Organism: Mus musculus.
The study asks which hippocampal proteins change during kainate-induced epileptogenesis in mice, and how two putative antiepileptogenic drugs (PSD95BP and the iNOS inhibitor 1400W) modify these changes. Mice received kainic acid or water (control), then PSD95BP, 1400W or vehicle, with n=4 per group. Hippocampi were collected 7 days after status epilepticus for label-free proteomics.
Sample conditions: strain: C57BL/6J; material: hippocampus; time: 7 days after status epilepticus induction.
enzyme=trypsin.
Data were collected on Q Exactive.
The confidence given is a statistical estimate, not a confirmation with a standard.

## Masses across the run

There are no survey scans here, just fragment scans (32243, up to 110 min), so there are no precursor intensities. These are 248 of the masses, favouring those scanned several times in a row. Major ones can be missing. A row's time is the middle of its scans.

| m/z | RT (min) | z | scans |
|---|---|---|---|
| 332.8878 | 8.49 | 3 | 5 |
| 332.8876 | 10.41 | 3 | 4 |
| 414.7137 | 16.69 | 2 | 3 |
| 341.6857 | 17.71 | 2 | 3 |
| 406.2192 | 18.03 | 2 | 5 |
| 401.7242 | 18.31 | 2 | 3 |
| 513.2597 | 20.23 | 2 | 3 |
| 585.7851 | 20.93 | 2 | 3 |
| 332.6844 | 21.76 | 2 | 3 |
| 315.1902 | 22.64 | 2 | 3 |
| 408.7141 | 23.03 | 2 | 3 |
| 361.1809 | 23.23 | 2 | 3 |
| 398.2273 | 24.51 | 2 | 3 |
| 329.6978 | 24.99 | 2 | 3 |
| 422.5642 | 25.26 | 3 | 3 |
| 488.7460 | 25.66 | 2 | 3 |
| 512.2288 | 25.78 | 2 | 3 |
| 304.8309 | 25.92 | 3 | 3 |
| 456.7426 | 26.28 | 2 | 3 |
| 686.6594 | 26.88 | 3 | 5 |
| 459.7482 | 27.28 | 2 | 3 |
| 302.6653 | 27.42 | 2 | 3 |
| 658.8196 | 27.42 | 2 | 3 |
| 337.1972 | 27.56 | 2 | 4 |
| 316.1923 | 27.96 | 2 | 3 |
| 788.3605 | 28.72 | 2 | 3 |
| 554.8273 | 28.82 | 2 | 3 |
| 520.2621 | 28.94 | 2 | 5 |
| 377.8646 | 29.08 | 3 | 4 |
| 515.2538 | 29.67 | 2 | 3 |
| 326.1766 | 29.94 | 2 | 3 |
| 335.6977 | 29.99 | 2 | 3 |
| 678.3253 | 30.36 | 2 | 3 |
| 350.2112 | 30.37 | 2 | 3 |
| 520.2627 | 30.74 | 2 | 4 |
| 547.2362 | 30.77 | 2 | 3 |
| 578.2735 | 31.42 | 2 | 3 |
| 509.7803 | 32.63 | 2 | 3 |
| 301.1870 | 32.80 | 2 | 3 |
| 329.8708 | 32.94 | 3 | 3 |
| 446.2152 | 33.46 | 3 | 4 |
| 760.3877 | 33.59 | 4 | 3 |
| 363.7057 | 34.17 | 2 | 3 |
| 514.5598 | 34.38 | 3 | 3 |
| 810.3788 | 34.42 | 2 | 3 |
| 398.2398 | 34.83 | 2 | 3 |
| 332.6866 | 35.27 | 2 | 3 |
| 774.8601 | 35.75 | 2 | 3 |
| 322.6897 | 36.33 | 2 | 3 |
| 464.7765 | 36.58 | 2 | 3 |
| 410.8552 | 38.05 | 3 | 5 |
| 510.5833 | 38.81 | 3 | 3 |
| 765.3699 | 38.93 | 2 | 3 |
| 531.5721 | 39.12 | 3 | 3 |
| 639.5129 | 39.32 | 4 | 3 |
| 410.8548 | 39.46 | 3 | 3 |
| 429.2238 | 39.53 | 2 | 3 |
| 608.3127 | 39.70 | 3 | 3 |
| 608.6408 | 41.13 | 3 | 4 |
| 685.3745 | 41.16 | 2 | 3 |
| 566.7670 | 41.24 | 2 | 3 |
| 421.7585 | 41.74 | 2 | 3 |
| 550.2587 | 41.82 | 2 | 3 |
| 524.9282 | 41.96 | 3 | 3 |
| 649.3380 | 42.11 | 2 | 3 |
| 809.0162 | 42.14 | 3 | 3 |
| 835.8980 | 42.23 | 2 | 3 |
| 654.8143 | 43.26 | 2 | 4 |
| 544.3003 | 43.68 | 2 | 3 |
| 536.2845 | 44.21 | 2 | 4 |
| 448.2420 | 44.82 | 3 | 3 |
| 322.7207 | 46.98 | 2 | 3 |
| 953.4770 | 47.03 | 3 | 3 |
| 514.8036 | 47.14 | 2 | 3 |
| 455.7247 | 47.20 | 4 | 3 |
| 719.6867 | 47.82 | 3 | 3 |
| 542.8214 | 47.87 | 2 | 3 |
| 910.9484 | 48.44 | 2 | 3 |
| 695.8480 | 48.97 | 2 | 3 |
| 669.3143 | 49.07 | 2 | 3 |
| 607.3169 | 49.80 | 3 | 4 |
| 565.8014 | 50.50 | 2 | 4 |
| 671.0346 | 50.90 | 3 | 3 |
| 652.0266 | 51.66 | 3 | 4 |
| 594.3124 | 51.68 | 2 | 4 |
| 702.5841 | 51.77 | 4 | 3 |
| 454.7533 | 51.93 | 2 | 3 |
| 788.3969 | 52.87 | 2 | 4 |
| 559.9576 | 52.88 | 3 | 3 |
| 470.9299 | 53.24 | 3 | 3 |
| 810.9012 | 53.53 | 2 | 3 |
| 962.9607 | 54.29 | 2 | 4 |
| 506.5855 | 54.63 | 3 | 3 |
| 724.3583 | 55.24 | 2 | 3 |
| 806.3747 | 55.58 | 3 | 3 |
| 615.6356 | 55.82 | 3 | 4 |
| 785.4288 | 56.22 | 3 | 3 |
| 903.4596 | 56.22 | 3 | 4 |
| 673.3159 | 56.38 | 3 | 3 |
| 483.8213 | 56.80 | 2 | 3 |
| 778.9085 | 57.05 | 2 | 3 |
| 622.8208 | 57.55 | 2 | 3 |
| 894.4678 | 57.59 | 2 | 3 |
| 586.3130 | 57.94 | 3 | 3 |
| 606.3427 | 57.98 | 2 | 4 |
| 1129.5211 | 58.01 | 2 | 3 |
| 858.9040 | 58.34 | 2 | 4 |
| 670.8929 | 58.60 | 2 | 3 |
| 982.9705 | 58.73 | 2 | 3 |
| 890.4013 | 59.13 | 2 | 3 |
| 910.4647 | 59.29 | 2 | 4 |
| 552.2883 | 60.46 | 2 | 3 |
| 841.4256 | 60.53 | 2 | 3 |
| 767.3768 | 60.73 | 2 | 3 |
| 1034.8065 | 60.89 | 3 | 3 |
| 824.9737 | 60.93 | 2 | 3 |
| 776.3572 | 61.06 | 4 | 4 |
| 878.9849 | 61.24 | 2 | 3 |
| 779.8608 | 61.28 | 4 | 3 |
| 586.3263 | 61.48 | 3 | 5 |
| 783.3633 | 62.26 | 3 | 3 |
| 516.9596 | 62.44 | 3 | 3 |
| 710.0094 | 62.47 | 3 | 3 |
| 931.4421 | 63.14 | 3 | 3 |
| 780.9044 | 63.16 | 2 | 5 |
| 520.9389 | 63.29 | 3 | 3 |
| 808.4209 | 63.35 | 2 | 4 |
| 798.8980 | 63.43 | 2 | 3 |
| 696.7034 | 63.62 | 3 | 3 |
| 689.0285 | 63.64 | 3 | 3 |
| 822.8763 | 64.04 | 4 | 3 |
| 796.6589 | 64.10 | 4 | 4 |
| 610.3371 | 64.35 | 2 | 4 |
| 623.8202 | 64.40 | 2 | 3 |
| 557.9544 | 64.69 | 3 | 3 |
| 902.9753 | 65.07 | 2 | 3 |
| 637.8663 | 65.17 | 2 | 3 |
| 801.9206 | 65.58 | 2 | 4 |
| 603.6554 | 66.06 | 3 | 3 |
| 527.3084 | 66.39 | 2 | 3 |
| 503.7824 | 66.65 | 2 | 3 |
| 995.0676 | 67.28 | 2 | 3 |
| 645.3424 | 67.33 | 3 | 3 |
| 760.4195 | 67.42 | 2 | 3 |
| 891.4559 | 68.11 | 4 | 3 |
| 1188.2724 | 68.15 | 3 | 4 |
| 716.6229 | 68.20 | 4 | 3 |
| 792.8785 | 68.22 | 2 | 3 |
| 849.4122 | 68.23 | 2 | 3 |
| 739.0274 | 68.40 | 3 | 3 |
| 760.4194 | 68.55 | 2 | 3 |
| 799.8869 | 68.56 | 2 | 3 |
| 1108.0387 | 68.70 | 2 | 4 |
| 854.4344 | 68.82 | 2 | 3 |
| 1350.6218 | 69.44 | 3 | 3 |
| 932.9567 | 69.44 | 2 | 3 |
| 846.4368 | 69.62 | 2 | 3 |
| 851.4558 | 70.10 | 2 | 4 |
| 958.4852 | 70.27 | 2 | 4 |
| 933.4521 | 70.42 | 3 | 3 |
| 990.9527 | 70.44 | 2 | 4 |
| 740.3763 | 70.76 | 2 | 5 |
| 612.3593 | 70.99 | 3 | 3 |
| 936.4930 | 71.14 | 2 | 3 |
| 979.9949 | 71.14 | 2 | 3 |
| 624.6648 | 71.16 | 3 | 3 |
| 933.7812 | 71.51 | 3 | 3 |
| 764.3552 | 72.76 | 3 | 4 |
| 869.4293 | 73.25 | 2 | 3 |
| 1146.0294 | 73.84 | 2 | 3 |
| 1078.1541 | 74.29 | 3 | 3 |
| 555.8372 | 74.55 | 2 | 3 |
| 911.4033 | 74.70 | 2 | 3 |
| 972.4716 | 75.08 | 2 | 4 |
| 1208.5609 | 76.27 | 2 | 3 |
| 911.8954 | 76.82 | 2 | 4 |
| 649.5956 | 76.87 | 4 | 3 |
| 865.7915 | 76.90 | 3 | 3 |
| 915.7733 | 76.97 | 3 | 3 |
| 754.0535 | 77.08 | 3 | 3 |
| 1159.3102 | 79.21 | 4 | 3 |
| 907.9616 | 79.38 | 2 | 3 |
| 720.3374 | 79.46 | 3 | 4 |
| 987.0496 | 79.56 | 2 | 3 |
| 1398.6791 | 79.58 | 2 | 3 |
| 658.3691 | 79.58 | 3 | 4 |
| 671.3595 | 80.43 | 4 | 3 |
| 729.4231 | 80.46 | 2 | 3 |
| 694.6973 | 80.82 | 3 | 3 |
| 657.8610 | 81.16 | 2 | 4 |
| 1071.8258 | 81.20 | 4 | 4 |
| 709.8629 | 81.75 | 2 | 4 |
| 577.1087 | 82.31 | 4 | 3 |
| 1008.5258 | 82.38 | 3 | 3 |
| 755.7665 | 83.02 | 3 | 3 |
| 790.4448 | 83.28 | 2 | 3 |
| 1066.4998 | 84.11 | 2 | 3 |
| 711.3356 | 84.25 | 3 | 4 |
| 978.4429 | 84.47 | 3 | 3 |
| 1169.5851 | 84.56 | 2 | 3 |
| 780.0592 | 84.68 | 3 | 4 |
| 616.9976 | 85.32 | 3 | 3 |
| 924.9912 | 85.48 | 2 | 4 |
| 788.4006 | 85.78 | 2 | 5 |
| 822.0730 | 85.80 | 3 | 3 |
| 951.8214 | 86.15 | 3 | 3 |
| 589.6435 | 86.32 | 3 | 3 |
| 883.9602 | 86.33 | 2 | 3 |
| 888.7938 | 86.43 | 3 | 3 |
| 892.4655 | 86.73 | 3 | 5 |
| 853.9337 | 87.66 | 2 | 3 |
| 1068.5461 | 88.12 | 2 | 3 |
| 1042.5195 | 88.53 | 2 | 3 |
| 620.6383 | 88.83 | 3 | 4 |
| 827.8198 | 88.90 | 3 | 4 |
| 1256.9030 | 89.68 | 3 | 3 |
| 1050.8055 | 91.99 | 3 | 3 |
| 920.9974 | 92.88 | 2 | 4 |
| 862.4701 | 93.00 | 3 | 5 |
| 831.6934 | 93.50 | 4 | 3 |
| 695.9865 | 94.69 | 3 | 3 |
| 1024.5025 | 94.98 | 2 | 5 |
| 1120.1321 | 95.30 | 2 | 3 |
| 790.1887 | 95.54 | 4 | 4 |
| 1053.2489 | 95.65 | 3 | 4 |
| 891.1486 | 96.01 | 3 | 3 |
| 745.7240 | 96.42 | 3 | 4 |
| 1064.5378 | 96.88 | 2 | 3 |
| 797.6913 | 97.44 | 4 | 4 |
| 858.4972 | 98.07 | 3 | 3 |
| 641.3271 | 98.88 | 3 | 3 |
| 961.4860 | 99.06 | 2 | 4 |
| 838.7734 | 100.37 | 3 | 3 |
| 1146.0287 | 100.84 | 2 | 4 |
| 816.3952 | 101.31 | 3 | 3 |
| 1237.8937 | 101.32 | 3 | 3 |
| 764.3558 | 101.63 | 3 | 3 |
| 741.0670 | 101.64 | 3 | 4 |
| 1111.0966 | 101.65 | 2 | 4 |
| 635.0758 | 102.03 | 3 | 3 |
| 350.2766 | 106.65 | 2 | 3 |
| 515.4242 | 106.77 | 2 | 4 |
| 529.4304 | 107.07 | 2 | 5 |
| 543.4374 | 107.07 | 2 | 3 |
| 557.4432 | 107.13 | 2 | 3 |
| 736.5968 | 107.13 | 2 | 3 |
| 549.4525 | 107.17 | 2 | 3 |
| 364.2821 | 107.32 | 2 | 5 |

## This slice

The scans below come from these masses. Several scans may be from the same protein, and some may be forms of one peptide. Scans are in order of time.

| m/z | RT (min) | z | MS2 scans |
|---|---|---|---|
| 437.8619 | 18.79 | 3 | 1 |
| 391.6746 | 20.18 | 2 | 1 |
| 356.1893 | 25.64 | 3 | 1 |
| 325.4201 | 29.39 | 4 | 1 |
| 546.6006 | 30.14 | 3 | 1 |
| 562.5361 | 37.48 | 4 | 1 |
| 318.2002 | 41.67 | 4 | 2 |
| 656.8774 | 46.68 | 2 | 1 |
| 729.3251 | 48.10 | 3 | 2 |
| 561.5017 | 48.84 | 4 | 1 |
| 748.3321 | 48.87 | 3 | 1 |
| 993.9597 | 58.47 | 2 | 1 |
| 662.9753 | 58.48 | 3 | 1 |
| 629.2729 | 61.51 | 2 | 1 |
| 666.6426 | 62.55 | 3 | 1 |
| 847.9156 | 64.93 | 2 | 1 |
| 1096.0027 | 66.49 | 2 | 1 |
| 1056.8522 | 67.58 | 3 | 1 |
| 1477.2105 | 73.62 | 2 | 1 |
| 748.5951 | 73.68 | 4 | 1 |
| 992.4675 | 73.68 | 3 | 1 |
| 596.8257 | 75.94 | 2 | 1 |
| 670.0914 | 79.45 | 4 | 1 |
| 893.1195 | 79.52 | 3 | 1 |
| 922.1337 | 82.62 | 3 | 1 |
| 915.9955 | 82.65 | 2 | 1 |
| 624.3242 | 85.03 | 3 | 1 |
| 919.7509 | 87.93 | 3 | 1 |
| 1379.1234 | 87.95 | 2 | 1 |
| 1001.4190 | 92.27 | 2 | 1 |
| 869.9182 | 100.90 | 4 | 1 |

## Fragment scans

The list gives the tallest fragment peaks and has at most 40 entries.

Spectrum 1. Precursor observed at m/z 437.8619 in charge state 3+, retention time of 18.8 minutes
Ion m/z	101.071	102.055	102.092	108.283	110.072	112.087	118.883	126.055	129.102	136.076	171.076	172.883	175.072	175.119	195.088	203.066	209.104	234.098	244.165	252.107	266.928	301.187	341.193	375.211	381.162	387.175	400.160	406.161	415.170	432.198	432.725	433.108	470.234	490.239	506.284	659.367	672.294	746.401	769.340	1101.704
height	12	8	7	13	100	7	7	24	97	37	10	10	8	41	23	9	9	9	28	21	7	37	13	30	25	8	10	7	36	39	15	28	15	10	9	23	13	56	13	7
Shortlist:
1. HGGYQPSDEH(cam)K (0.75)
From: Creatine kinase B-type (Ckb, Q04447), if the peptide is right
Fragment assignments: 101.071 is Q immonium | 102.055 is E immonium | 110.072 is H immonium | 129.102 is y1-H2O | 136.076 is Y immonium | 195.088 is b2 | 234.098 is b3-H2O | 252.107 is b3 | 341.193 is y2 | 387.175 is a4 | 415.170 is b4 | 470.234 is y3 | 672.294 is y5 | 769.340 is y6

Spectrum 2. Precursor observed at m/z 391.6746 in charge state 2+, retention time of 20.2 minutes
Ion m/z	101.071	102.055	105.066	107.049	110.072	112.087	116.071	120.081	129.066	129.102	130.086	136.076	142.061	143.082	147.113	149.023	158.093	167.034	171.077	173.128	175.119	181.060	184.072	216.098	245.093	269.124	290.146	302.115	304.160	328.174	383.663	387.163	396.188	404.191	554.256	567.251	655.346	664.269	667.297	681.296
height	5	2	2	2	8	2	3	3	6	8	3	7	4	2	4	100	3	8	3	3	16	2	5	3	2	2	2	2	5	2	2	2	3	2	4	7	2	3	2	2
Shortlist:
1. SQGGYDR (0.85)
From: RNA-binding protein 3 (Rbm3, O89086)
Fragment assignments: 101.071 is Q immonium | 112.087 is R-NH3 immonium | 136.076 is Y immonium | 158.093 is y1-NH3 | 175.119 is y1 | 216.098 is b2 | 290.146 is y2 | 567.251 is y5

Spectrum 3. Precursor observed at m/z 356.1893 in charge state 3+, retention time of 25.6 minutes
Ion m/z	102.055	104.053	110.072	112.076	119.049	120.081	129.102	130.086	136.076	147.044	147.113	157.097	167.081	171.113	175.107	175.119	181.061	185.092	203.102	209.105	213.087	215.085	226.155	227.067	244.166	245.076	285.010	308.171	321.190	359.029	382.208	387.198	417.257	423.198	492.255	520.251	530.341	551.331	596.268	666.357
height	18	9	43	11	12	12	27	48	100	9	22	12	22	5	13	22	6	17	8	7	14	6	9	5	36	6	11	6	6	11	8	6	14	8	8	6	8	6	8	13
Shortlist:
1. TTTPDVAHPK (0.99)
From: Oxidation resistance protein 1 (Oxr1, Q4KMM3)
Fragment assignments: 110.072 is H immonium | 129.102 is y1-H2O | 130.086 is y1-NH3 | 147.113 is y1 | 175.107 is a2 | 185.092 is b2-H2O | 203.102 is b2 | 226.155 is y2-H2O | 244.166 is y2 | 308.171 is int. VAH | 382.208 is y7 2+ | 423.198 is int. DVAH | 520.251 is int. PDVAH | 551.331 is y5 | 666.357 is y6

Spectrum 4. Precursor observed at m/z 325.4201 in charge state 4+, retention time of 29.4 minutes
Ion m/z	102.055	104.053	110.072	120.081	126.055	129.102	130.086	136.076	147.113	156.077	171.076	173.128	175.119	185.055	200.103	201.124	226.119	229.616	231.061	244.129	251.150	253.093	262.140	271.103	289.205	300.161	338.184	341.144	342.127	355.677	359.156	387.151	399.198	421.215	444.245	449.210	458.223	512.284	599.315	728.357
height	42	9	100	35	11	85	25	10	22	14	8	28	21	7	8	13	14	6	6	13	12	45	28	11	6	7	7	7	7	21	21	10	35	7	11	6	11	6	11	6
Shortlist:
1. VKDDIESLHDK (0.99)
From: Cytoplasmic dynein 1 heavy chain 1 (Dync1h1, Q9JHU4)
Fragment assignments: 102.055 is E immonium | 110.072 is H immonium | 129.102 is y1-H2O | 130.086 is y1-NH3 | 147.113 is y1 | 200.103 is y3 2+ | 229.616 is b4 2+ | 244.129 is y2-H2O | 262.140 is y2 | 300.161 is y5 2+ | 338.184 is int. SLH | 355.677 is y6-H2O 2+ | 359.156 is int. KDD | 399.198 is y3 | 458.223 is b4 | 512.284 is y4 | 599.315 is y5 | 728.357 is y6

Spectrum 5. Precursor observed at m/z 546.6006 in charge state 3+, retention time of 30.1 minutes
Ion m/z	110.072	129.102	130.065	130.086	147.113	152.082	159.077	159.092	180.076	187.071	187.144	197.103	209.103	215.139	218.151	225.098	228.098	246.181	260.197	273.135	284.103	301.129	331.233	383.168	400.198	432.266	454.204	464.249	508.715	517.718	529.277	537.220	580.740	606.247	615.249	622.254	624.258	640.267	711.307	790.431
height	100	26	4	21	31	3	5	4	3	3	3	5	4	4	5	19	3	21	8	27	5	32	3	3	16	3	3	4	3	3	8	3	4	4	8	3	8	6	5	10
Shortlist:
1. HSSAAADAHGEGSSLLK (0.99)
From: Oxidation resistance protein 1 (Oxr1, Q4KMM3)
Fragment assignments: 110.072 is H immonium | 129.102 is y1-H2O | 130.086 is y1-NH3 | 147.113 is y1 | 159.077 is int. SA | 187.071 is int. AD | 187.144 is y3 2+ | 197.103 is a2 | 209.103 is int. AH | 225.098 is b2 | 260.197 is y2 | 383.168 is b4 | 454.204 is b5 | 464.249 is y9 2+ | 508.715 is b11-H2O 2+ | 517.718 is b11 2+ | 537.220 is b12-H2O 2+ | 580.740 is b13-H2O 2+ | 622.254 is b7-H2O | 624.258 is b14-H2O 2+ | 640.267 is b7 | 711.307 is b8 | 790.431 is y8

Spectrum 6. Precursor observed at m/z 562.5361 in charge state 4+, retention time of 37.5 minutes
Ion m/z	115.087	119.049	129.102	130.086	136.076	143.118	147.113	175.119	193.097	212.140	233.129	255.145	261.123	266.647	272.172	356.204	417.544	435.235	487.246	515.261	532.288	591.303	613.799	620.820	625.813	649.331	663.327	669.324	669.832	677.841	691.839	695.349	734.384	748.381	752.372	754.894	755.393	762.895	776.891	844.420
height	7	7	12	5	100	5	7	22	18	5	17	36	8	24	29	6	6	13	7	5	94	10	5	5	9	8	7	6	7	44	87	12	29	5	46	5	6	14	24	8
Shortlist: unidentified

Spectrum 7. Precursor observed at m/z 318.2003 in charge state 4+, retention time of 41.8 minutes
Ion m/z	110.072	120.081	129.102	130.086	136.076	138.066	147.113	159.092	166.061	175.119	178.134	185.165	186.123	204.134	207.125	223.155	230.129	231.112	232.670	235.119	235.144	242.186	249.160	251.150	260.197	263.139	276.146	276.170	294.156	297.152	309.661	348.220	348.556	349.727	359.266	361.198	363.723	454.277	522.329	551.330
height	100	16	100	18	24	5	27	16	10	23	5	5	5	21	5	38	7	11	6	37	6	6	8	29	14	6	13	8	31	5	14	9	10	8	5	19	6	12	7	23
Shortlist:
1. AGVHIKLPHLGK (0.90)
From: Creatine kinase B-type (Ckb, Q04447)
Fragment assignments: 110.072 is H immonium | 129.102 is y1-H2O | 130.086 is y1-NH3 | 147.113 is y1 | 186.123 is y2-H2O | 204.134 is y2 | 276.170 is y5 2+ | 294.156 is int. GVH | 348.220 is y9 3+ | 348.556 is y9 3+ isotope | 454.277 is y4 | 551.330 is y5

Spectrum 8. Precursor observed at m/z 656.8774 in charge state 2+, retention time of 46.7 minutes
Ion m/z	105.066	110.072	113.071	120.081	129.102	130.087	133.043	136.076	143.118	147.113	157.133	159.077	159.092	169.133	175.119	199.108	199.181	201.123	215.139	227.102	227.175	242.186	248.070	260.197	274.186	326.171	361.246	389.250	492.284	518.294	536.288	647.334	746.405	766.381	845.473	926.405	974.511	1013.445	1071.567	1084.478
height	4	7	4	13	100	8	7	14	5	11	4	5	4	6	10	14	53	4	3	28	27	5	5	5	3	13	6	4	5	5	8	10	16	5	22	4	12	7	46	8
Shortlist:
1. LKPEVVEELTR (0.99)
From: Neuronal calcium sensor 1 (Ncs1, Q8BNY6)
Fragment assignments: 175.119 is y1 | 242.186 is b2 | 326.171 is int. PEV | 389.250 is y3 | 518.294 is y4 | 536.288 is y9 2+ | 647.334 is y5 | 746.405 is y6 | 845.473 is y7 | 974.511 is y8 | 1071.567 is y9

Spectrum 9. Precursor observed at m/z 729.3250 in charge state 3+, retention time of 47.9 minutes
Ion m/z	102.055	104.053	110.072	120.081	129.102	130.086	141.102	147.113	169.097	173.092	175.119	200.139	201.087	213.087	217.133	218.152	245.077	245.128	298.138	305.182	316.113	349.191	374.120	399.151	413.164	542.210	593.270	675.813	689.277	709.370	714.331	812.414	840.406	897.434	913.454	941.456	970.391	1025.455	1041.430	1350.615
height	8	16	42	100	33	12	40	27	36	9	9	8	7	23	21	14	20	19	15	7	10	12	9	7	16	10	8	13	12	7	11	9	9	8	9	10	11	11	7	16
Shortlist:
1. FPAEDEFPDLSSHNNHMAK (0.90)
From: Creatine kinase B-type (Ckb, Q04447)
Fragment assignments: 102.055 is E immonium | 104.053 is M immonium | 110.072 is H immonium | 120.081 is F immonium | 129.102 is y1-H2O | 130.086 is y1-NH3 | 141.102 is int. PA-CO | 147.113 is y1 | 169.097 is int. PA | 173.092 is int. AE-CO | 200.139 is y2-H2O | 201.087 is int. AE | 213.087 is int. PD | 217.133 is a2 | 218.152 is y2 | 245.077 is int. ED | 245.128 is b2 | 298.138 is int. PAE | 316.113 is int. AED | 349.191 is y3 | 374.120 is int. EDE | 413.164 is int. PAED | 542.210 is int. PAEDE | 675.813 is y12 2+ | 689.277 is b6 | 714.331 is y6 | 1025.455 is y9 | 1350.615 is y12

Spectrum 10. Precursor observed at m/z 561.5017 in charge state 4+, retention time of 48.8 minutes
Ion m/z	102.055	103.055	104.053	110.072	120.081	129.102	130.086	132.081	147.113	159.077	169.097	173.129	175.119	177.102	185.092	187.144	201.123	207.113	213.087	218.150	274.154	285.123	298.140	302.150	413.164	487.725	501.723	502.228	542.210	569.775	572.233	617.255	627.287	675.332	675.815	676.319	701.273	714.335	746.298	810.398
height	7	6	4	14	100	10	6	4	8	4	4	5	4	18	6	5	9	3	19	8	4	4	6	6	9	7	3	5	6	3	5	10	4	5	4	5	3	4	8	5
Compared with scan 9, the neutral mass is about 57.02 Da heavier. Recurring here: that scan's y1, y2, y6 and y12 2+. Shifted by that mass: scan 9's b2 to 302.150, b6 to 746.298.
Shortlist:
1. (cam)-FPAEDEFPDLSSHNNHMAK (0.70)
From: Creatine kinase B-type (Ckb, Q04447), if the peptide is right
Fragment assignments: 102.055 is E immonium | 104.053 is M immonium | 110.072 is H immonium | 120.081 is F immonium | 129.102 is y1-H2O | 130.086 is y1-NH3 | 147.113 is y1 | 169.097 is int. PA | 177.102 is a1 | 185.092 is int. PD-CO | 201.123 is y2-NH3 | 213.087 is int. PD | 218.150 is y2 | 274.154 is a2 | 298.140 is int. PAE | 302.150 is b2 | 413.164 is int. PAED | 502.228 is b4 | 542.210 is int. PAEDE | 569.775 is y10 2+ | 617.255 is b5 | 627.287 is y11 2+ | 675.815 is y12 2+ | 676.319 is y12 2+ isotope | 714.335 is y6 | 746.298 is b6

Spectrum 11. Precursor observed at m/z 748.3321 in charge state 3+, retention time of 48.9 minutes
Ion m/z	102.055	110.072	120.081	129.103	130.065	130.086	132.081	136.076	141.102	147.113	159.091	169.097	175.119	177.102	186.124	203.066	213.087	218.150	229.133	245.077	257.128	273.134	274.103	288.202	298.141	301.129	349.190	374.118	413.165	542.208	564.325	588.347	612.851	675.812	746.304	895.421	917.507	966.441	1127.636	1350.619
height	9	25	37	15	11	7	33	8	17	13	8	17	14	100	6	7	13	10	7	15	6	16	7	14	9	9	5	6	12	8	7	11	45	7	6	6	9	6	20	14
Shortlist:
1. (cam)-FPAEDEFPDLSSHNNHMAK (0.35)
From: Creatine kinase B-type (Ckb, Q04447), if the peptide is right
Fragment assignments: 102.055 is E immonium | 110.072 is H immonium | 120.081 is F immonium | 129.103 is y1-H2O | 130.086 is y1-NH3 | 147.113 is y1 | 177.102 is a1 | 218.150 is y2 | 298.141 is int. PAE | 349.190 is y3 | 374.118 is int. EDE | 413.165 is int. PAED | 542.208 is int. PAEDE | 675.812 is y12 2+ | 746.304 is b6 | 1350.619 is y12

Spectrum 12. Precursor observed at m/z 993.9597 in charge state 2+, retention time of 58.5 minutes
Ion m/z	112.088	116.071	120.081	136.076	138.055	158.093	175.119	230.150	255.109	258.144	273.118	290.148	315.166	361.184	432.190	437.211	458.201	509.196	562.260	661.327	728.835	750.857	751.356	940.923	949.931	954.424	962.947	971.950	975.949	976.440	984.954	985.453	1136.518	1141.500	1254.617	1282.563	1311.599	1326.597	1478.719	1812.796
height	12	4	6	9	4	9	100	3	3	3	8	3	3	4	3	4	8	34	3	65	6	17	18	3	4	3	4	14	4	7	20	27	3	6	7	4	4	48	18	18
Shortlist:
1. GTGGVDTAAVGGVFDVSNADR and a sodium ion in place of a proton (+21.982 Da), position not fixed by the fragments (0.40)
From: Creatine kinase B-type (Ckb, Q04447), if the peptide is right
Fragment assignments: 112.088 is R-NH3 immonium | 120.081 is F immonium | 158.093 is y1-NH3 | 175.119 is y1 | 255.109 is b4-H2O | 273.118 is b4 | 290.148 is y2 | 315.166 is int. TGGV | 361.184 is y3 | 458.201 is y4-NH3 | 509.196 is b6 | 562.260 is y5 | 661.327 is y6 | 984.954 is precursor-H2O 2+ | 985.453 is precursor-NH3 2+ | 1136.518 is y11 | 1326.597 is b15 | 1478.719 is y15 | 1812.796 is b20

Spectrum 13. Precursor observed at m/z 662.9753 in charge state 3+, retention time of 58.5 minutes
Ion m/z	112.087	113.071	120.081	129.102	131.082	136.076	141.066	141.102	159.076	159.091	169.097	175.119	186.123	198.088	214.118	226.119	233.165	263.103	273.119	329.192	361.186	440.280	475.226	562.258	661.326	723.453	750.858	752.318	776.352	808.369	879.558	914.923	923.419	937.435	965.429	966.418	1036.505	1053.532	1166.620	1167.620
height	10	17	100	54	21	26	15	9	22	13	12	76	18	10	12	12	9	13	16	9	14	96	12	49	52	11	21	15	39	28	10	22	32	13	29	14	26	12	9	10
Shortlist:
1. GTGGVDTAAVGGVFDVSNADR + a sodium ion in place of a proton (+21.982 Da) (site open) (0.90)
From: Creatine kinase B-type (Ckb, Q04447)
Fragment assignments: 112.087 is R-NH3 immonium | 120.081 is F immonium | 131.082 is a2 | 141.066 is b2-H2O | 159.076 is b2 | 175.119 is y1 | 198.088 is b3-H2O | 214.118 is int. GGV | 263.103 is int. FD | 273.119 is b4 | 361.186 is y3 | 475.226 is y4 | 562.258 is y5 | 661.326 is y6 | 752.318 is b9 | 776.352 is y7 | 808.369 is y16 2+ | 914.923 is y19 2+ | 923.419 is y8 | 937.435 is a12 | 965.429 is b12

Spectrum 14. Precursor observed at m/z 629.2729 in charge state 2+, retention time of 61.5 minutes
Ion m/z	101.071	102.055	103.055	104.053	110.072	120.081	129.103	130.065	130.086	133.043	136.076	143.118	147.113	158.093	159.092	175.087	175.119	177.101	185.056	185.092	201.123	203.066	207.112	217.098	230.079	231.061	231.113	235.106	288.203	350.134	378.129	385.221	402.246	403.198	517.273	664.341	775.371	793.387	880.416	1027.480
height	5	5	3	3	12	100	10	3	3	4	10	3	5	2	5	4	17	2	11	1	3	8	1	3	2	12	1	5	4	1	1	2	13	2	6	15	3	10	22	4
Shortlist:
1. DDFSEFDNLR (0.99)
From: Epsin-2 (Epn2, Q8CHU3)
Fragment assignments: 102.055 is E immonium | 120.081 is F immonium | 158.093 is y1-NH3 | 175.119 is y1 | 203.066 is a2 | 207.112 is int. FS-CO | 217.098 is int. FS-H2O | 230.079 is int. DN | 231.061 is b2 | 235.106 is int. FS | 288.203 is y2 | 350.134 is a3 | 378.129 is b3 | 385.221 is y3-NH3 | 402.246 is y3 | 517.273 is y4 | 664.341 is y5 | 775.371 is y6-H2O | 793.387 is y6 | 880.416 is y7 | 1027.480 is y8

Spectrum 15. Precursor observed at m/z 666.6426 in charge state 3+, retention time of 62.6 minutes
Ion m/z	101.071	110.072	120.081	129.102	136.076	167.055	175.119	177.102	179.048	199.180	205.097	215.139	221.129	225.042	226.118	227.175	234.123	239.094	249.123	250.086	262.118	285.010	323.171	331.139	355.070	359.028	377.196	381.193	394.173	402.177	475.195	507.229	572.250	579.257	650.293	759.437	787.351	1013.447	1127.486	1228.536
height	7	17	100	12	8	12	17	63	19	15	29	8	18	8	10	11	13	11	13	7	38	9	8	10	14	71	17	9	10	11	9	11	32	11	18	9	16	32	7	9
Shortlist:
1. GFGFITFTNPEHASDAMR (0.99)
From: RNA-binding protein 3 (Rbm3, O89086)
Fragment assignments: 110.072 is H immonium | 120.081 is F immonium | 175.119 is y1 | 177.102 is a2 | 205.097 is b2 | 215.139 is int. IT | 221.129 is int. TF-CO | 234.123 is a3 | 249.123 is int. TF | 262.118 is b3 | 377.196 is y3 | 475.195 is y4-NH3 | 507.229 is y9 2+ | 579.257 is y5 | 650.293 is y6 | 787.351 is y7 | 1013.447 is y9 | 1127.486 is y10 | 1228.536 is y11

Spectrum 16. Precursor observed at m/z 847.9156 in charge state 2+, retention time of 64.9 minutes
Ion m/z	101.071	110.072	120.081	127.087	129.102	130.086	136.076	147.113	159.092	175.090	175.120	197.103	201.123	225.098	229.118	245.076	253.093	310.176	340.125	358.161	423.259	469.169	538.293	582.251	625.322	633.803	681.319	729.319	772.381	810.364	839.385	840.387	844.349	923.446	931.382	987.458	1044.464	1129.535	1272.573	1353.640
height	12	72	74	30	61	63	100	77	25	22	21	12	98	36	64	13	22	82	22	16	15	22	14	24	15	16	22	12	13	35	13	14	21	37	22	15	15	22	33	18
Shortlist:
1. DLISHDELFSDIYK (0.99)
From: Translationally-controlled tumor protein (Tpt1, P63028)
Fragment assignments: 110.072 is H immonium | 120.081 is F immonium | 129.102 is y1-H2O | 130.086 is y1-NH3 | 136.076 is Y immonium | 147.113 is y1 | 197.103 is int. SH-CO | 201.123 is a2 | 225.098 is int. SH | 229.118 is b2 | 245.076 is int. DE | 253.093 is int. HD | 310.176 is y2 | 340.125 is int. SHD | 358.161 is int. DEL | 423.259 is y3 | 469.169 is int. SHDE | 538.293 is y4 | 625.322 is y5 | 633.803 is y10 2+ | 681.319 is b6 | 772.381 is y6 | 810.364 is b7 | 923.446 is b8 | 1129.535 is y9 | 1272.573 is b11 | 1353.640 is y11

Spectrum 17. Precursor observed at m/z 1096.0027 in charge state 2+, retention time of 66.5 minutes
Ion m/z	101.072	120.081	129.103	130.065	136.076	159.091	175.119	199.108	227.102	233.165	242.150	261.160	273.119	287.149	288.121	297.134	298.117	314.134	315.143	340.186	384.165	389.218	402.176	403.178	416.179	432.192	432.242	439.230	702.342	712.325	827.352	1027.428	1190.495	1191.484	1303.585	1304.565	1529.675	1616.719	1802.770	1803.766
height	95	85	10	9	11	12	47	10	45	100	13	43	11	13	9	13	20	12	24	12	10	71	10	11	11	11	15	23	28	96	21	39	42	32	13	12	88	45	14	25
Shortlist:
1. FIQWSPEIYAEDSGEYTR (0.99)
From: Oxidation resistance protein 1 (Oxr1, Q4KMM3)
Fragment assignments: 101.072 is Q immonium | 120.081 is F immonium | 136.076 is Y immonium | 159.091 is W immonium | 175.119 is y1 | 199.108 is int. PE-CO | 227.102 is int. PE | 233.165 is a2 | 242.150 is int. IQ | 261.160 is b2 | 287.149 is int. QW-CO | 314.134 is int. SPE | 315.143 is int. QW | 340.186 is int. PEI | 384.165 is int. QWS-H2O | 389.218 is b3 | 402.176 is int. QWS | 439.230 is y3 | 712.325 is y6 | 827.352 is y7 | 1027.428 is y9 | 1190.495 is y10 | 1303.585 is y11 | 1529.675 is y13 | 1616.719 is y14 | 1802.770 is y15 | 1803.766 is y15 isotope

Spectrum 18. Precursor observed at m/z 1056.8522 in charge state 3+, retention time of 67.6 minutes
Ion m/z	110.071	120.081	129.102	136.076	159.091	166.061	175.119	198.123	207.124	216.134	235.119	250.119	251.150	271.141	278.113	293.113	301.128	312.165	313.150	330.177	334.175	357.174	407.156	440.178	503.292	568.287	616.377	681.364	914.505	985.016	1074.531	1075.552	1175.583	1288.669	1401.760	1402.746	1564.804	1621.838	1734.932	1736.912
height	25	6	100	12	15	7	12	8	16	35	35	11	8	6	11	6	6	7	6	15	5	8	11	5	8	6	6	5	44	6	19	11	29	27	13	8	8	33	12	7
Shortlist:
1. SKNYEFMWNPHLGYILTC(cam)PSNLGTGLR (0.99)
From: Creatine kinase B-type (Ckb, Q04447)
Fragment assignments: 110.071 is H immonium | 120.081 is F immonium | 136.076 is Y immonium | 159.091 is W immonium | 175.119 is y1 | 198.123 is b2-H2O | 207.124 is int. PH-CO | 216.134 is b2 | 235.119 is int. PH | 250.119 is int. NY-CO | 251.150 is int. HL | 278.113 is int. NY | 293.113 is int. YE | 301.128 is int. WN | 312.165 is b3-H2O | 313.150 is b3-NH3 | 330.177 is b3 | 334.175 is int. LGY | 407.156 is int. NYE | 440.178 is int. YEF | 503.292 is y5 | 568.287 is int. PHLGY | 616.377 is y6 | 914.505 is y9 | 985.016 is y18 2+ | 1074.531 is y10 | 1175.583 is y11 | 1288.669 is y12 | 1401.760 is y13 | 1564.804 is y14 | 1621.838 is y15 | 1734.932 is y16

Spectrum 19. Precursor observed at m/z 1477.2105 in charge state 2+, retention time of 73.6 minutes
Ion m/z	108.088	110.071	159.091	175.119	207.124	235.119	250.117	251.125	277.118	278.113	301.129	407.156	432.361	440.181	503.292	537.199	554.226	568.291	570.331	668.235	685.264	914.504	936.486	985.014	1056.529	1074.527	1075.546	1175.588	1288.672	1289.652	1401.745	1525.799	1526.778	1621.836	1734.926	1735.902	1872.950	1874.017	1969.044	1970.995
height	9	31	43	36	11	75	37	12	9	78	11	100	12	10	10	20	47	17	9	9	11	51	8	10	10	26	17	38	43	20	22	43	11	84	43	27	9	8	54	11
Compared with scan 18, this peptide measures about 215.13 Da lighter. Shared peaks include that scan's y9, y10, y11, y12, y13, y15, y16 and y18 2+.
Shortlist:
1. NYEFMWNPHLGYILTC(cam)PSNLGTGLR (0.99)
From: Creatine kinase B-type (Ckb, Q04447)
Fragment assignments: 110.071 is H immonium | 159.091 is W immonium | 175.119 is y1 | 207.124 is int. PH-CO | 235.119 is int. PH | 250.117 is a2 | 277.118 is int. EF | 278.113 is b2 | 301.129 is int. WN | 407.156 is b3 | 440.181 is int. YEF | 503.292 is y5 | 537.199 is b4-NH3 | 554.226 is b4 | 568.291 is int. PHLGY | 668.235 is b5-NH3 | 685.264 is b5 | 914.504 is y9 | 936.486 is y17 2+ | 985.014 is y18 2+ | 1056.529 is y10-H2O | 1074.527 is y10 | 1175.588 is y11 | 1288.672 is y12 | 1401.745 is y13 | 1621.836 is y15 | 1734.926 is y16 | 1969.044 is y18

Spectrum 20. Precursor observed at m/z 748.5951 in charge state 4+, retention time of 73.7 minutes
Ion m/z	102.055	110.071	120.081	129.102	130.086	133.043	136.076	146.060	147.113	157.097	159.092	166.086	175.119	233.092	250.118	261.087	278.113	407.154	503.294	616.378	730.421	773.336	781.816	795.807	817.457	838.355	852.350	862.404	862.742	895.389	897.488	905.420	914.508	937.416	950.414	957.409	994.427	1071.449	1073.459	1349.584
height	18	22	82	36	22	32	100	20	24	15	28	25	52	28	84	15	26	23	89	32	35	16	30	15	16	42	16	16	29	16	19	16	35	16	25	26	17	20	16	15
Shortlist: not identified

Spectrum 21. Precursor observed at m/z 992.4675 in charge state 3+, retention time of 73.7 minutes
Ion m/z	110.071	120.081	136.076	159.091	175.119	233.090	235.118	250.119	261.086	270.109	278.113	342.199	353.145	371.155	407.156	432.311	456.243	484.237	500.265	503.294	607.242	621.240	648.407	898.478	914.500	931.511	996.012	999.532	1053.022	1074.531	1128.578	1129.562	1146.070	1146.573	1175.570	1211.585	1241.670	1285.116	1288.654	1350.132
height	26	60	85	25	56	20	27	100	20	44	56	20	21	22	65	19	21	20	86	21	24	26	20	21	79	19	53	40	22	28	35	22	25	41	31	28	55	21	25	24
Shortlist: no peptide assigned

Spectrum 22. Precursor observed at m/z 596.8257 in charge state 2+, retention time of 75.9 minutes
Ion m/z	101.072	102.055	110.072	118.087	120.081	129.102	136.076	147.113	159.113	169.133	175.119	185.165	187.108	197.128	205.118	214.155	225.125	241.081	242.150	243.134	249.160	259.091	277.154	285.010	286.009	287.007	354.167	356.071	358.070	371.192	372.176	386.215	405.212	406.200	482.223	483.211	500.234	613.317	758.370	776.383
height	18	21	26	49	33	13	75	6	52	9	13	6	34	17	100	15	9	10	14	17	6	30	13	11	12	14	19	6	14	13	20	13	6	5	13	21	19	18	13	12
Shortlist:
1. QIEELYLVSV (0.99)
From: Long-chain-fatty-acid--CoA ligase 6 (Acsl6, Q91WC3)
Fragment assignments: 101.072 is a1 | 102.055 is E immonium | 118.087 is y1 | 136.076 is Y immonium | 187.108 is y2-H2O | 205.118 is y2 | 214.155 is a2 | 225.125 is b2-NH3 | 241.081 is int. EE-H2O | 242.150 is b2 | 243.134 is int. IE | 249.160 is int. LY-CO | 259.091 is int. EE | 277.154 is int. LY | 354.167 is b3-NH3 | 371.192 is b3 | 372.176 is int. IEE | 406.200 is int. ELY | 482.223 is b4-H2O | 483.211 is b4-NH3 | 500.234 is b4 | 613.317 is b5 | 758.370 is b6-H2O | 776.383 is b6

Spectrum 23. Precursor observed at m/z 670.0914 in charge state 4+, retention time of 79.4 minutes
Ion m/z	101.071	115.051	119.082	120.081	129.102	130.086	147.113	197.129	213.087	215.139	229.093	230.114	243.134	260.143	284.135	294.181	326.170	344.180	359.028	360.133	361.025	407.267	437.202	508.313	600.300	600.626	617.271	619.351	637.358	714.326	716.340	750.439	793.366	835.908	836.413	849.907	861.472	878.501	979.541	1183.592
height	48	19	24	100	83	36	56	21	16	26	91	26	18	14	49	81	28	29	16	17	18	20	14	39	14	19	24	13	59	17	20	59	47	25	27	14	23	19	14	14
Shortlist:
1. GGNMKEVFTRFC(cam)TGLTQIETLFK (0.99)
From: Creatine kinase B-type (Ckb, Q04447)
Fragment assignments: 101.071 is Q immonium | 115.051 is b2 | 120.081 is F immonium | 129.102 is y1-H2O | 130.086 is y1-NH3 | 147.113 is y1 | 197.129 is int. LT-H2O | 215.139 is int. LT | 229.093 is b3 | 230.114 is int. TQ | 243.134 is int. IE | 260.143 is int. MK | 294.181 is y2 | 326.170 is int. IET-H2O | 344.180 is int. IET | 360.133 is b4 | 407.267 is y3 | 508.313 is y4 | 600.626 is b16 3+ | 617.271 is b6 | 619.351 is y5-H2O | 637.358 is y5 | 714.326 is b12 2+ | 716.340 is b7 | 750.439 is y6 | 793.366 is b14 2+ | 849.907 is b15 2+ | 861.472 is y7-NH3 | 878.501 is y7 | 979.541 is y8 | 1183.592 is b21-H2O 2+

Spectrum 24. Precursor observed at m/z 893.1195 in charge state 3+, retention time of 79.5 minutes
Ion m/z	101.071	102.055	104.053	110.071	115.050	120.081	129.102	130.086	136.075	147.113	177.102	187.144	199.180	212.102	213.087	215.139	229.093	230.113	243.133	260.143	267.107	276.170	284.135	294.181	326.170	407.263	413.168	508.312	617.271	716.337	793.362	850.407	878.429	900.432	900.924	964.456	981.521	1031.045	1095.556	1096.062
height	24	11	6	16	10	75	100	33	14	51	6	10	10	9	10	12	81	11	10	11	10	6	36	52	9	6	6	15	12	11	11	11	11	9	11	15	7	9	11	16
The same neutral mass as scan 23, in a different charge state and at about the same time. The peaks in common include that scan's b3, b6, b7, b14 2+, y1, y2, y3 and y4.
Shortlist:
1. GGNMKEVFTRFC(cam)TGLTQIETLFK (0.99)
From: Creatine kinase B-type (Ckb, Q04447)
Fragment assignments: 101.071 is Q immonium | 102.055 is E immonium | 104.053 is M immonium | 115.050 is b2 | 120.081 is F immonium | 129.102 is y1-H2O | 130.086 is y1-NH3 | 147.113 is y1 | 187.144 is int. LT-CO | 212.102 is int. TQ-H2O | 215.139 is int. LT | 229.093 is b3 | 230.113 is int. TQ | 243.133 is int. IE | 260.143 is int. MK | 276.170 is y2-H2O | 294.181 is y2 | 407.263 is y3 | 508.312 is y4 | 617.271 is b6 | 716.337 is b7 | 793.362 is b14 2+ | 900.432 is b16 2+ | 964.456 is b9 | 1031.045 is y17 2+ | 1095.556 is y18 2+ | 1096.062 is y18 2+ isotope

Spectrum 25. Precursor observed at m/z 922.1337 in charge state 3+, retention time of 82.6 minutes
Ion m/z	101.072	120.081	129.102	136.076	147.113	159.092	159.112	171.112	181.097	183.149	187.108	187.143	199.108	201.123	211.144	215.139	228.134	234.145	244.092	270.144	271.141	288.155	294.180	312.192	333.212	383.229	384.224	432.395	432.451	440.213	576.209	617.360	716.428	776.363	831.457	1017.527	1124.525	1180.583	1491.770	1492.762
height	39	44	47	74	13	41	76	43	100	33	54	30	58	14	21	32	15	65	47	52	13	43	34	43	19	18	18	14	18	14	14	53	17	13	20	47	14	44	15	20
Shortlist:
1. SVTLSC(cam)SVGGDPLPTLYWDVGNLVSK (0.90)
From: BDNF/NT-3 growth factors receptor (Ntrk2, P15209)
Fragment assignments: 129.102 is y1-H2O | 136.076 is Y immonium | 147.113 is y1 | 159.092 is W immonium | 159.112 is a2 | 171.112 is int. PT-CO | 181.097 is int. PT-H2O | 183.149 is int. PL-CO | 187.108 is b2 | 199.108 is int. PT | 201.123 is int. VT | 211.144 is int. PL | 215.139 is y4-NH3 2+ | 228.134 is int. NL | 234.145 is y2 | 270.144 is b3-H2O | 271.141 is int. VGN | 288.155 is b3 | 294.180 is int. LPT-H2O | 312.192 is int. LPT | 333.212 is y3 | 383.229 is b4-H2O | 384.224 is int. VGNL | 617.360 is y6 | 716.428 is y7 | 776.363 is int. PTLYWD | 831.457 is y8 | 1017.527 is y9 | 1180.583 is y10 | 1491.770 is y13 | 1492.762 is y13 isotope

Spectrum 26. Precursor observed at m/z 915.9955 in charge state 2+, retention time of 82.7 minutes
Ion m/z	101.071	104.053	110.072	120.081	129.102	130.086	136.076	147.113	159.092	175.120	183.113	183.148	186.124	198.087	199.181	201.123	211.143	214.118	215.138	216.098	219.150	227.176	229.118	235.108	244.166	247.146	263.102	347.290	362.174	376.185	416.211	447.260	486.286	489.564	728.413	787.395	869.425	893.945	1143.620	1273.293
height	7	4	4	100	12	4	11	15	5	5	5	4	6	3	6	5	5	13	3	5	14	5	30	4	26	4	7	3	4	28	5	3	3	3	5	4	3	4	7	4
Shortlist:
1. IDFVNVSSQLLEELPK (0.90)
From: Exocyst complex component 1 (Exoc1, Q6P1Y9)
Fragment assignments: 101.071 is Q immonium | 120.081 is F immonium | 129.102 is y1-H2O | 130.086 is y1-NH3 | 147.113 is y1 | 183.148 is int. LP-CO | 186.124 is int. VN-CO | 198.087 is int. SQ-H2O | 199.181 is int. LL-CO | 201.123 is a2 | 211.143 is int. LP | 214.118 is int. VN | 216.098 is int. SQ | 227.176 is int. LL | 229.118 is b2 | 235.108 is int. DF-CO | 244.166 is y2 | 263.102 is int. DF | 376.185 is b3 | 416.211 is int. SSQL | 486.286 is y4 | 728.413 is y6 | 1143.620 is y10

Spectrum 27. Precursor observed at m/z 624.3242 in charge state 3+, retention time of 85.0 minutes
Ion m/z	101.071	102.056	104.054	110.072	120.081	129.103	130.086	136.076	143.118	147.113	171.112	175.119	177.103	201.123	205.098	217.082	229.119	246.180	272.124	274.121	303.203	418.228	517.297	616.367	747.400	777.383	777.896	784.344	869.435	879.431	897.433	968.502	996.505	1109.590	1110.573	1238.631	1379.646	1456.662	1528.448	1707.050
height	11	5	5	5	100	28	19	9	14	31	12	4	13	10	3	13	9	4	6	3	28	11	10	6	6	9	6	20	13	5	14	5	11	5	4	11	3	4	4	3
Shortlist:
1. LGFSEVELVQMVVDGVK plus a sodium ion in place of a proton (+21.982 Da), site not determined (0.90)
From: Creatine kinase B-type (Ckb, Q04447)
Fragment assignments: 101.071 is Q immonium | 102.056 is E immonium | 104.054 is M immonium | 120.081 is F immonium | 129.103 is y1-H2O | 130.086 is y1-NH3 | 143.118 is a2 | 147.113 is y1 | 171.112 is b2 | 177.103 is int. GF-CO | 201.123 is int. EV-CO | 205.098 is int. GF | 217.082 is int. SE | 229.119 is int. EV | 246.180 is y2 | 272.124 is int. VDG | 303.203 is y3 | 418.228 is y4 | 517.297 is y5 | 616.367 is y6 | 747.400 is y7 | 777.383 is y14 2+ | 784.344 is b7 | 869.435 is a8 | 879.431 is y16 2+ | 897.433 is b8 | 968.502 is a9 | 996.505 is b9 | 1238.631 is y11

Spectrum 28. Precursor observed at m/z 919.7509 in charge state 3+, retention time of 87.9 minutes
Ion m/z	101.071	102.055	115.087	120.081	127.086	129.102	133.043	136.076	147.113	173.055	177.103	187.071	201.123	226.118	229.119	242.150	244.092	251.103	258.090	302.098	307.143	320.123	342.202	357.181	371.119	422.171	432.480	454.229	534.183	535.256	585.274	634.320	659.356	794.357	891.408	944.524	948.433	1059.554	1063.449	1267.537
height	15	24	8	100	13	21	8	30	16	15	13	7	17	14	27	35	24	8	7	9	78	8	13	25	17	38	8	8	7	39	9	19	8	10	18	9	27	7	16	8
Shortlist:
1. DGESYLQLQDLLDGFDGPC(cam)VLDC(cam)K (0.99)
From: Inositol-trisphosphate 3-kinase A (Itpka, Q8R071)
Fragment assignments: 101.071 is Q immonium | 102.055 is E immonium | 120.081 is F immonium | 129.102 is y1-H2O | 133.043 is C(cam) immonium | 136.076 is Y immonium | 147.113 is y1 | 173.055 is b2 | 187.071 is int. GE | 201.123 is int. DL-CO | 229.119 is int. DL | 242.150 is int. LQ | 244.092 is int. QD | 251.103 is int. SY | 258.090 is int. PC(cam) | 302.098 is b3 | 307.143 is y2 | 320.123 is int. DGF | 342.202 is int. DLL | 371.119 is b4-H2O | 422.171 is y3 | 534.183 is b5-H2O | 535.256 is y4 | 634.320 is y5 | 794.357 is y6 | 891.408 is y7 | 948.433 is y8 | 1063.449 is y9 | 1267.537 is y11

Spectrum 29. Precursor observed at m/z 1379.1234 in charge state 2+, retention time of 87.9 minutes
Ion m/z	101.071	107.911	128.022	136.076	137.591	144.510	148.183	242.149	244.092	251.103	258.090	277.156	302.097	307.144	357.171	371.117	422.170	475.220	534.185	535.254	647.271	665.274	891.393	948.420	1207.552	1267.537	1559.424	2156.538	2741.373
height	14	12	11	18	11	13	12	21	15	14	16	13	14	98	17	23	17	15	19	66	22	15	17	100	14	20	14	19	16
Same neutral mass as scan 28, at another charge and at about the same time. The peaks in common include that scan's b3, y2, y3, y4, y7, y8 and y11.
Shortlist:
1. DGESYLQLQDLLDGFDGPC(cam)VLDC(cam)K (0.90)
From: Inositol-trisphosphate 3-kinase A (Itpka, Q8R071)
Fragment assignments: 101.071 is Q immonium | 136.076 is Y immonium | 242.149 is int. LQ | 244.092 is int. QD | 251.103 is int. SY | 258.090 is int. PC(cam) | 277.156 is int. YL | 302.097 is b3 | 307.144 is y2 | 371.117 is b4-H2O | 422.170 is y3 | 534.185 is b5-H2O | 535.254 is y4 | 647.271 is b6-H2O | 665.274 is b6 | 891.393 is y7 | 948.420 is y8 | 1267.537 is y11

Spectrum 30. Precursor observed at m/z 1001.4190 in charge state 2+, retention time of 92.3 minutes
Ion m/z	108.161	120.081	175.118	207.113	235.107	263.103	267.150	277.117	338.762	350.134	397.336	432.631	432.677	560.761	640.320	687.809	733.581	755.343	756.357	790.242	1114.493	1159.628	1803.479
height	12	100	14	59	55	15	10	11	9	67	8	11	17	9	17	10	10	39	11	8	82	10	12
Shortlist:
1. SFDFFEDPFDDFFGNR (0.90)
From: DnaJ homolog subfamily B member 6 (Dnajb6, O54946)
Fragment assignments: 120.081 is F immonium | 175.118 is y1 | 207.113 is a2 | 235.107 is b2 | 263.103 is int. FD | 277.117 is int. FE | 350.134 is b3 | 640.320 is y5 | 755.343 is y6 | 1114.493 is y9

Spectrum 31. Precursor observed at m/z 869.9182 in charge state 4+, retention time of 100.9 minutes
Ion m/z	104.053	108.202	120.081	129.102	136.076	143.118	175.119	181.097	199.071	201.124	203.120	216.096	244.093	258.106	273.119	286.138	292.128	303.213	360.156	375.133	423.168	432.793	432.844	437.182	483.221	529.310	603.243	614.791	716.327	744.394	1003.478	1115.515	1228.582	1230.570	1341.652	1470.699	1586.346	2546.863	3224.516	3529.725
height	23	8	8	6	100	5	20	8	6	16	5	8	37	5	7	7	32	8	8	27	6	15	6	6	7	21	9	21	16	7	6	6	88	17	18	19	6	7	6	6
Shortlist:
1. NEMLDIVDAIYQMVGNTVELPEEENTPEKR (0.90)
From: Neuronal calcium sensor 1 (Ncs1, Q8BNY6)
Fragment assignments: 104.053 is M immonium | 136.076 is Y immonium | 175.119 is y1 | 201.124 is int. TV | 216.096 is a2 | 244.093 is b2 | 273.119 is int. GNT | 286.138 is int. VDA | 292.128 is int. YQ | 303.213 is y2 | 360.156 is int. MLD | 375.133 is b3 | 423.168 is int. YQM | 529.310 is y4 | 603.243 is b5 | 614.791 is y10 2+ | 716.327 is b6 | 744.394 is y6 | 1228.582 is y10 | 1341.652 is y11 | 1470.699 is y12

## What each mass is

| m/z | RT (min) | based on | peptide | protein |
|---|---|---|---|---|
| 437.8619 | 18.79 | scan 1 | HGGYQPSDEH(cam)K (uncertain) | Ckb, if the peptide is right |
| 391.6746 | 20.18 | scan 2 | SQGGYDR | Rbm3 |
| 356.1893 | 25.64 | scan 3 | TTTPDVAHPK | Oxr1 |
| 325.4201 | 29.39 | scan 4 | VKDDIESLHDK | Dync1h1 |
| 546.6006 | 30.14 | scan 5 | HSSAAADAHGEGSSLLK | Oxr1 |
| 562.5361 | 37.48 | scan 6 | unlabelled | - |
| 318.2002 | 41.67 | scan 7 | AGVHIKLPHLGK | Ckb |
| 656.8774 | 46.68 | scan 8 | LKPEVVEELTR | Ncs1 |
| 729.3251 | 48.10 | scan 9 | FPAEDEFPDLSSHNNHMAK | Ckb |
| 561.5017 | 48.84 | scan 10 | (cam)-FPAEDEFPDLSSHNNHMAK (uncertain) | Ckb, if the peptide is right |
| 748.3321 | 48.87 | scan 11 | (cam)-FPAEDEFPDLSSHNNHMAK (only a guess) | Ckb, if the peptide is right |
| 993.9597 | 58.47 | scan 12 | GTGGVDTAAVGGVFDVSNADR with a sodium ion in place of a proton (+21.982 Da) (unlocalised) (only a guess) | Ckb, if the peptide is right |
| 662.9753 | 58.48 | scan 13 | GTGGVDTAAVGGVFDVSNADR and a sodium ion in place of a proton (+21.982 Da), position not fixed by the fragments | Ckb |
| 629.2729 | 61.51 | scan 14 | DDFSEFDNLR | Epn2 |
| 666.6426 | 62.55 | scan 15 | GFGFITFTNPEHASDAMR | Rbm3 |
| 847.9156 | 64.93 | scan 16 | DLISHDELFSDIYK | Tpt1 |
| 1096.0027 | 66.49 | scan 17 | FIQWSPEIYAEDSGEYTR | Oxr1 |
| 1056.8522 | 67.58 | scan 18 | SKNYEFMWNPHLGYILTC(cam)PSNLGTGLR | Ckb |
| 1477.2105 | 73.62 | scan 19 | NYEFMWNPHLGYILTC(cam)PSNLGTGLR | Ckb |
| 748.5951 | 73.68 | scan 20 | unlabelled | - |
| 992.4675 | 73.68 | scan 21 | unlabelled | - |
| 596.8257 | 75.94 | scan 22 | QIEELYLVSV | Acsl6 |
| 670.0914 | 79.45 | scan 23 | GGNMKEVFTRFC(cam)TGLTQIETLFK | Ckb |
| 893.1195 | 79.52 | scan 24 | GGNMKEVFTRFC(cam)TGLTQIETLFK | Ckb |
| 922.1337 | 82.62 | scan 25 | SVTLSC(cam)SVGGDPLPTLYWDVGNLVSK | Ntrk2 |
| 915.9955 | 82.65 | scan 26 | IDFVNVSSQLLEELPK | Exoc1 |
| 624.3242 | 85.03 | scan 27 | LGFSEVELVQMVVDGVK and a sodium ion in place of a proton (+21.982 Da), position not fixed by the fragments | Ckb |
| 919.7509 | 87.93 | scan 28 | DGESYLQLQDLLDGFDGPC(cam)VLDC(cam)K | Itpka |
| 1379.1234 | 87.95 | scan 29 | DGESYLQLQDLLDGFDGPC(cam)VLDC(cam)K | Itpka |
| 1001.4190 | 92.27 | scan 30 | SFDFFEDPFDDFFGNR | Dnajb6 |
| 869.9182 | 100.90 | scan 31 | NEMLDIVDAIYQMVGNTVELPEEENTPEKR | Ncs1 |

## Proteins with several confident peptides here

- Scans 2 and 15: 2 peptides of RNA-binding protein 3 (Rbm3, O89086). These scans cover residues 48-65 and 135-141 of its 153 residues.
- Scans 3, 5 and 17: 3 peptides of Oxidation resistance protein 1 (Oxr1, Q4KMM3). These scans cover residues 174-183, 524-540 and 599-616 of its 866 residues.
- Scans 7, 9, 13, 18, 19, 23, 24 and 27: 7 peptides of Creatine kinase B-type (Ckb, Q04447). These scans cover residues 14-32, 243-304 and 321-358 of its 381 residues. Scans 1, 10, 11 and 12 may belong here too.
- Scans 8 and 31: 2 peptides of Neuronal calcium sensor 1 (Ncs1, Q8BNY6). These scans cover residues 8-18 and 119-148 of its 190 residues.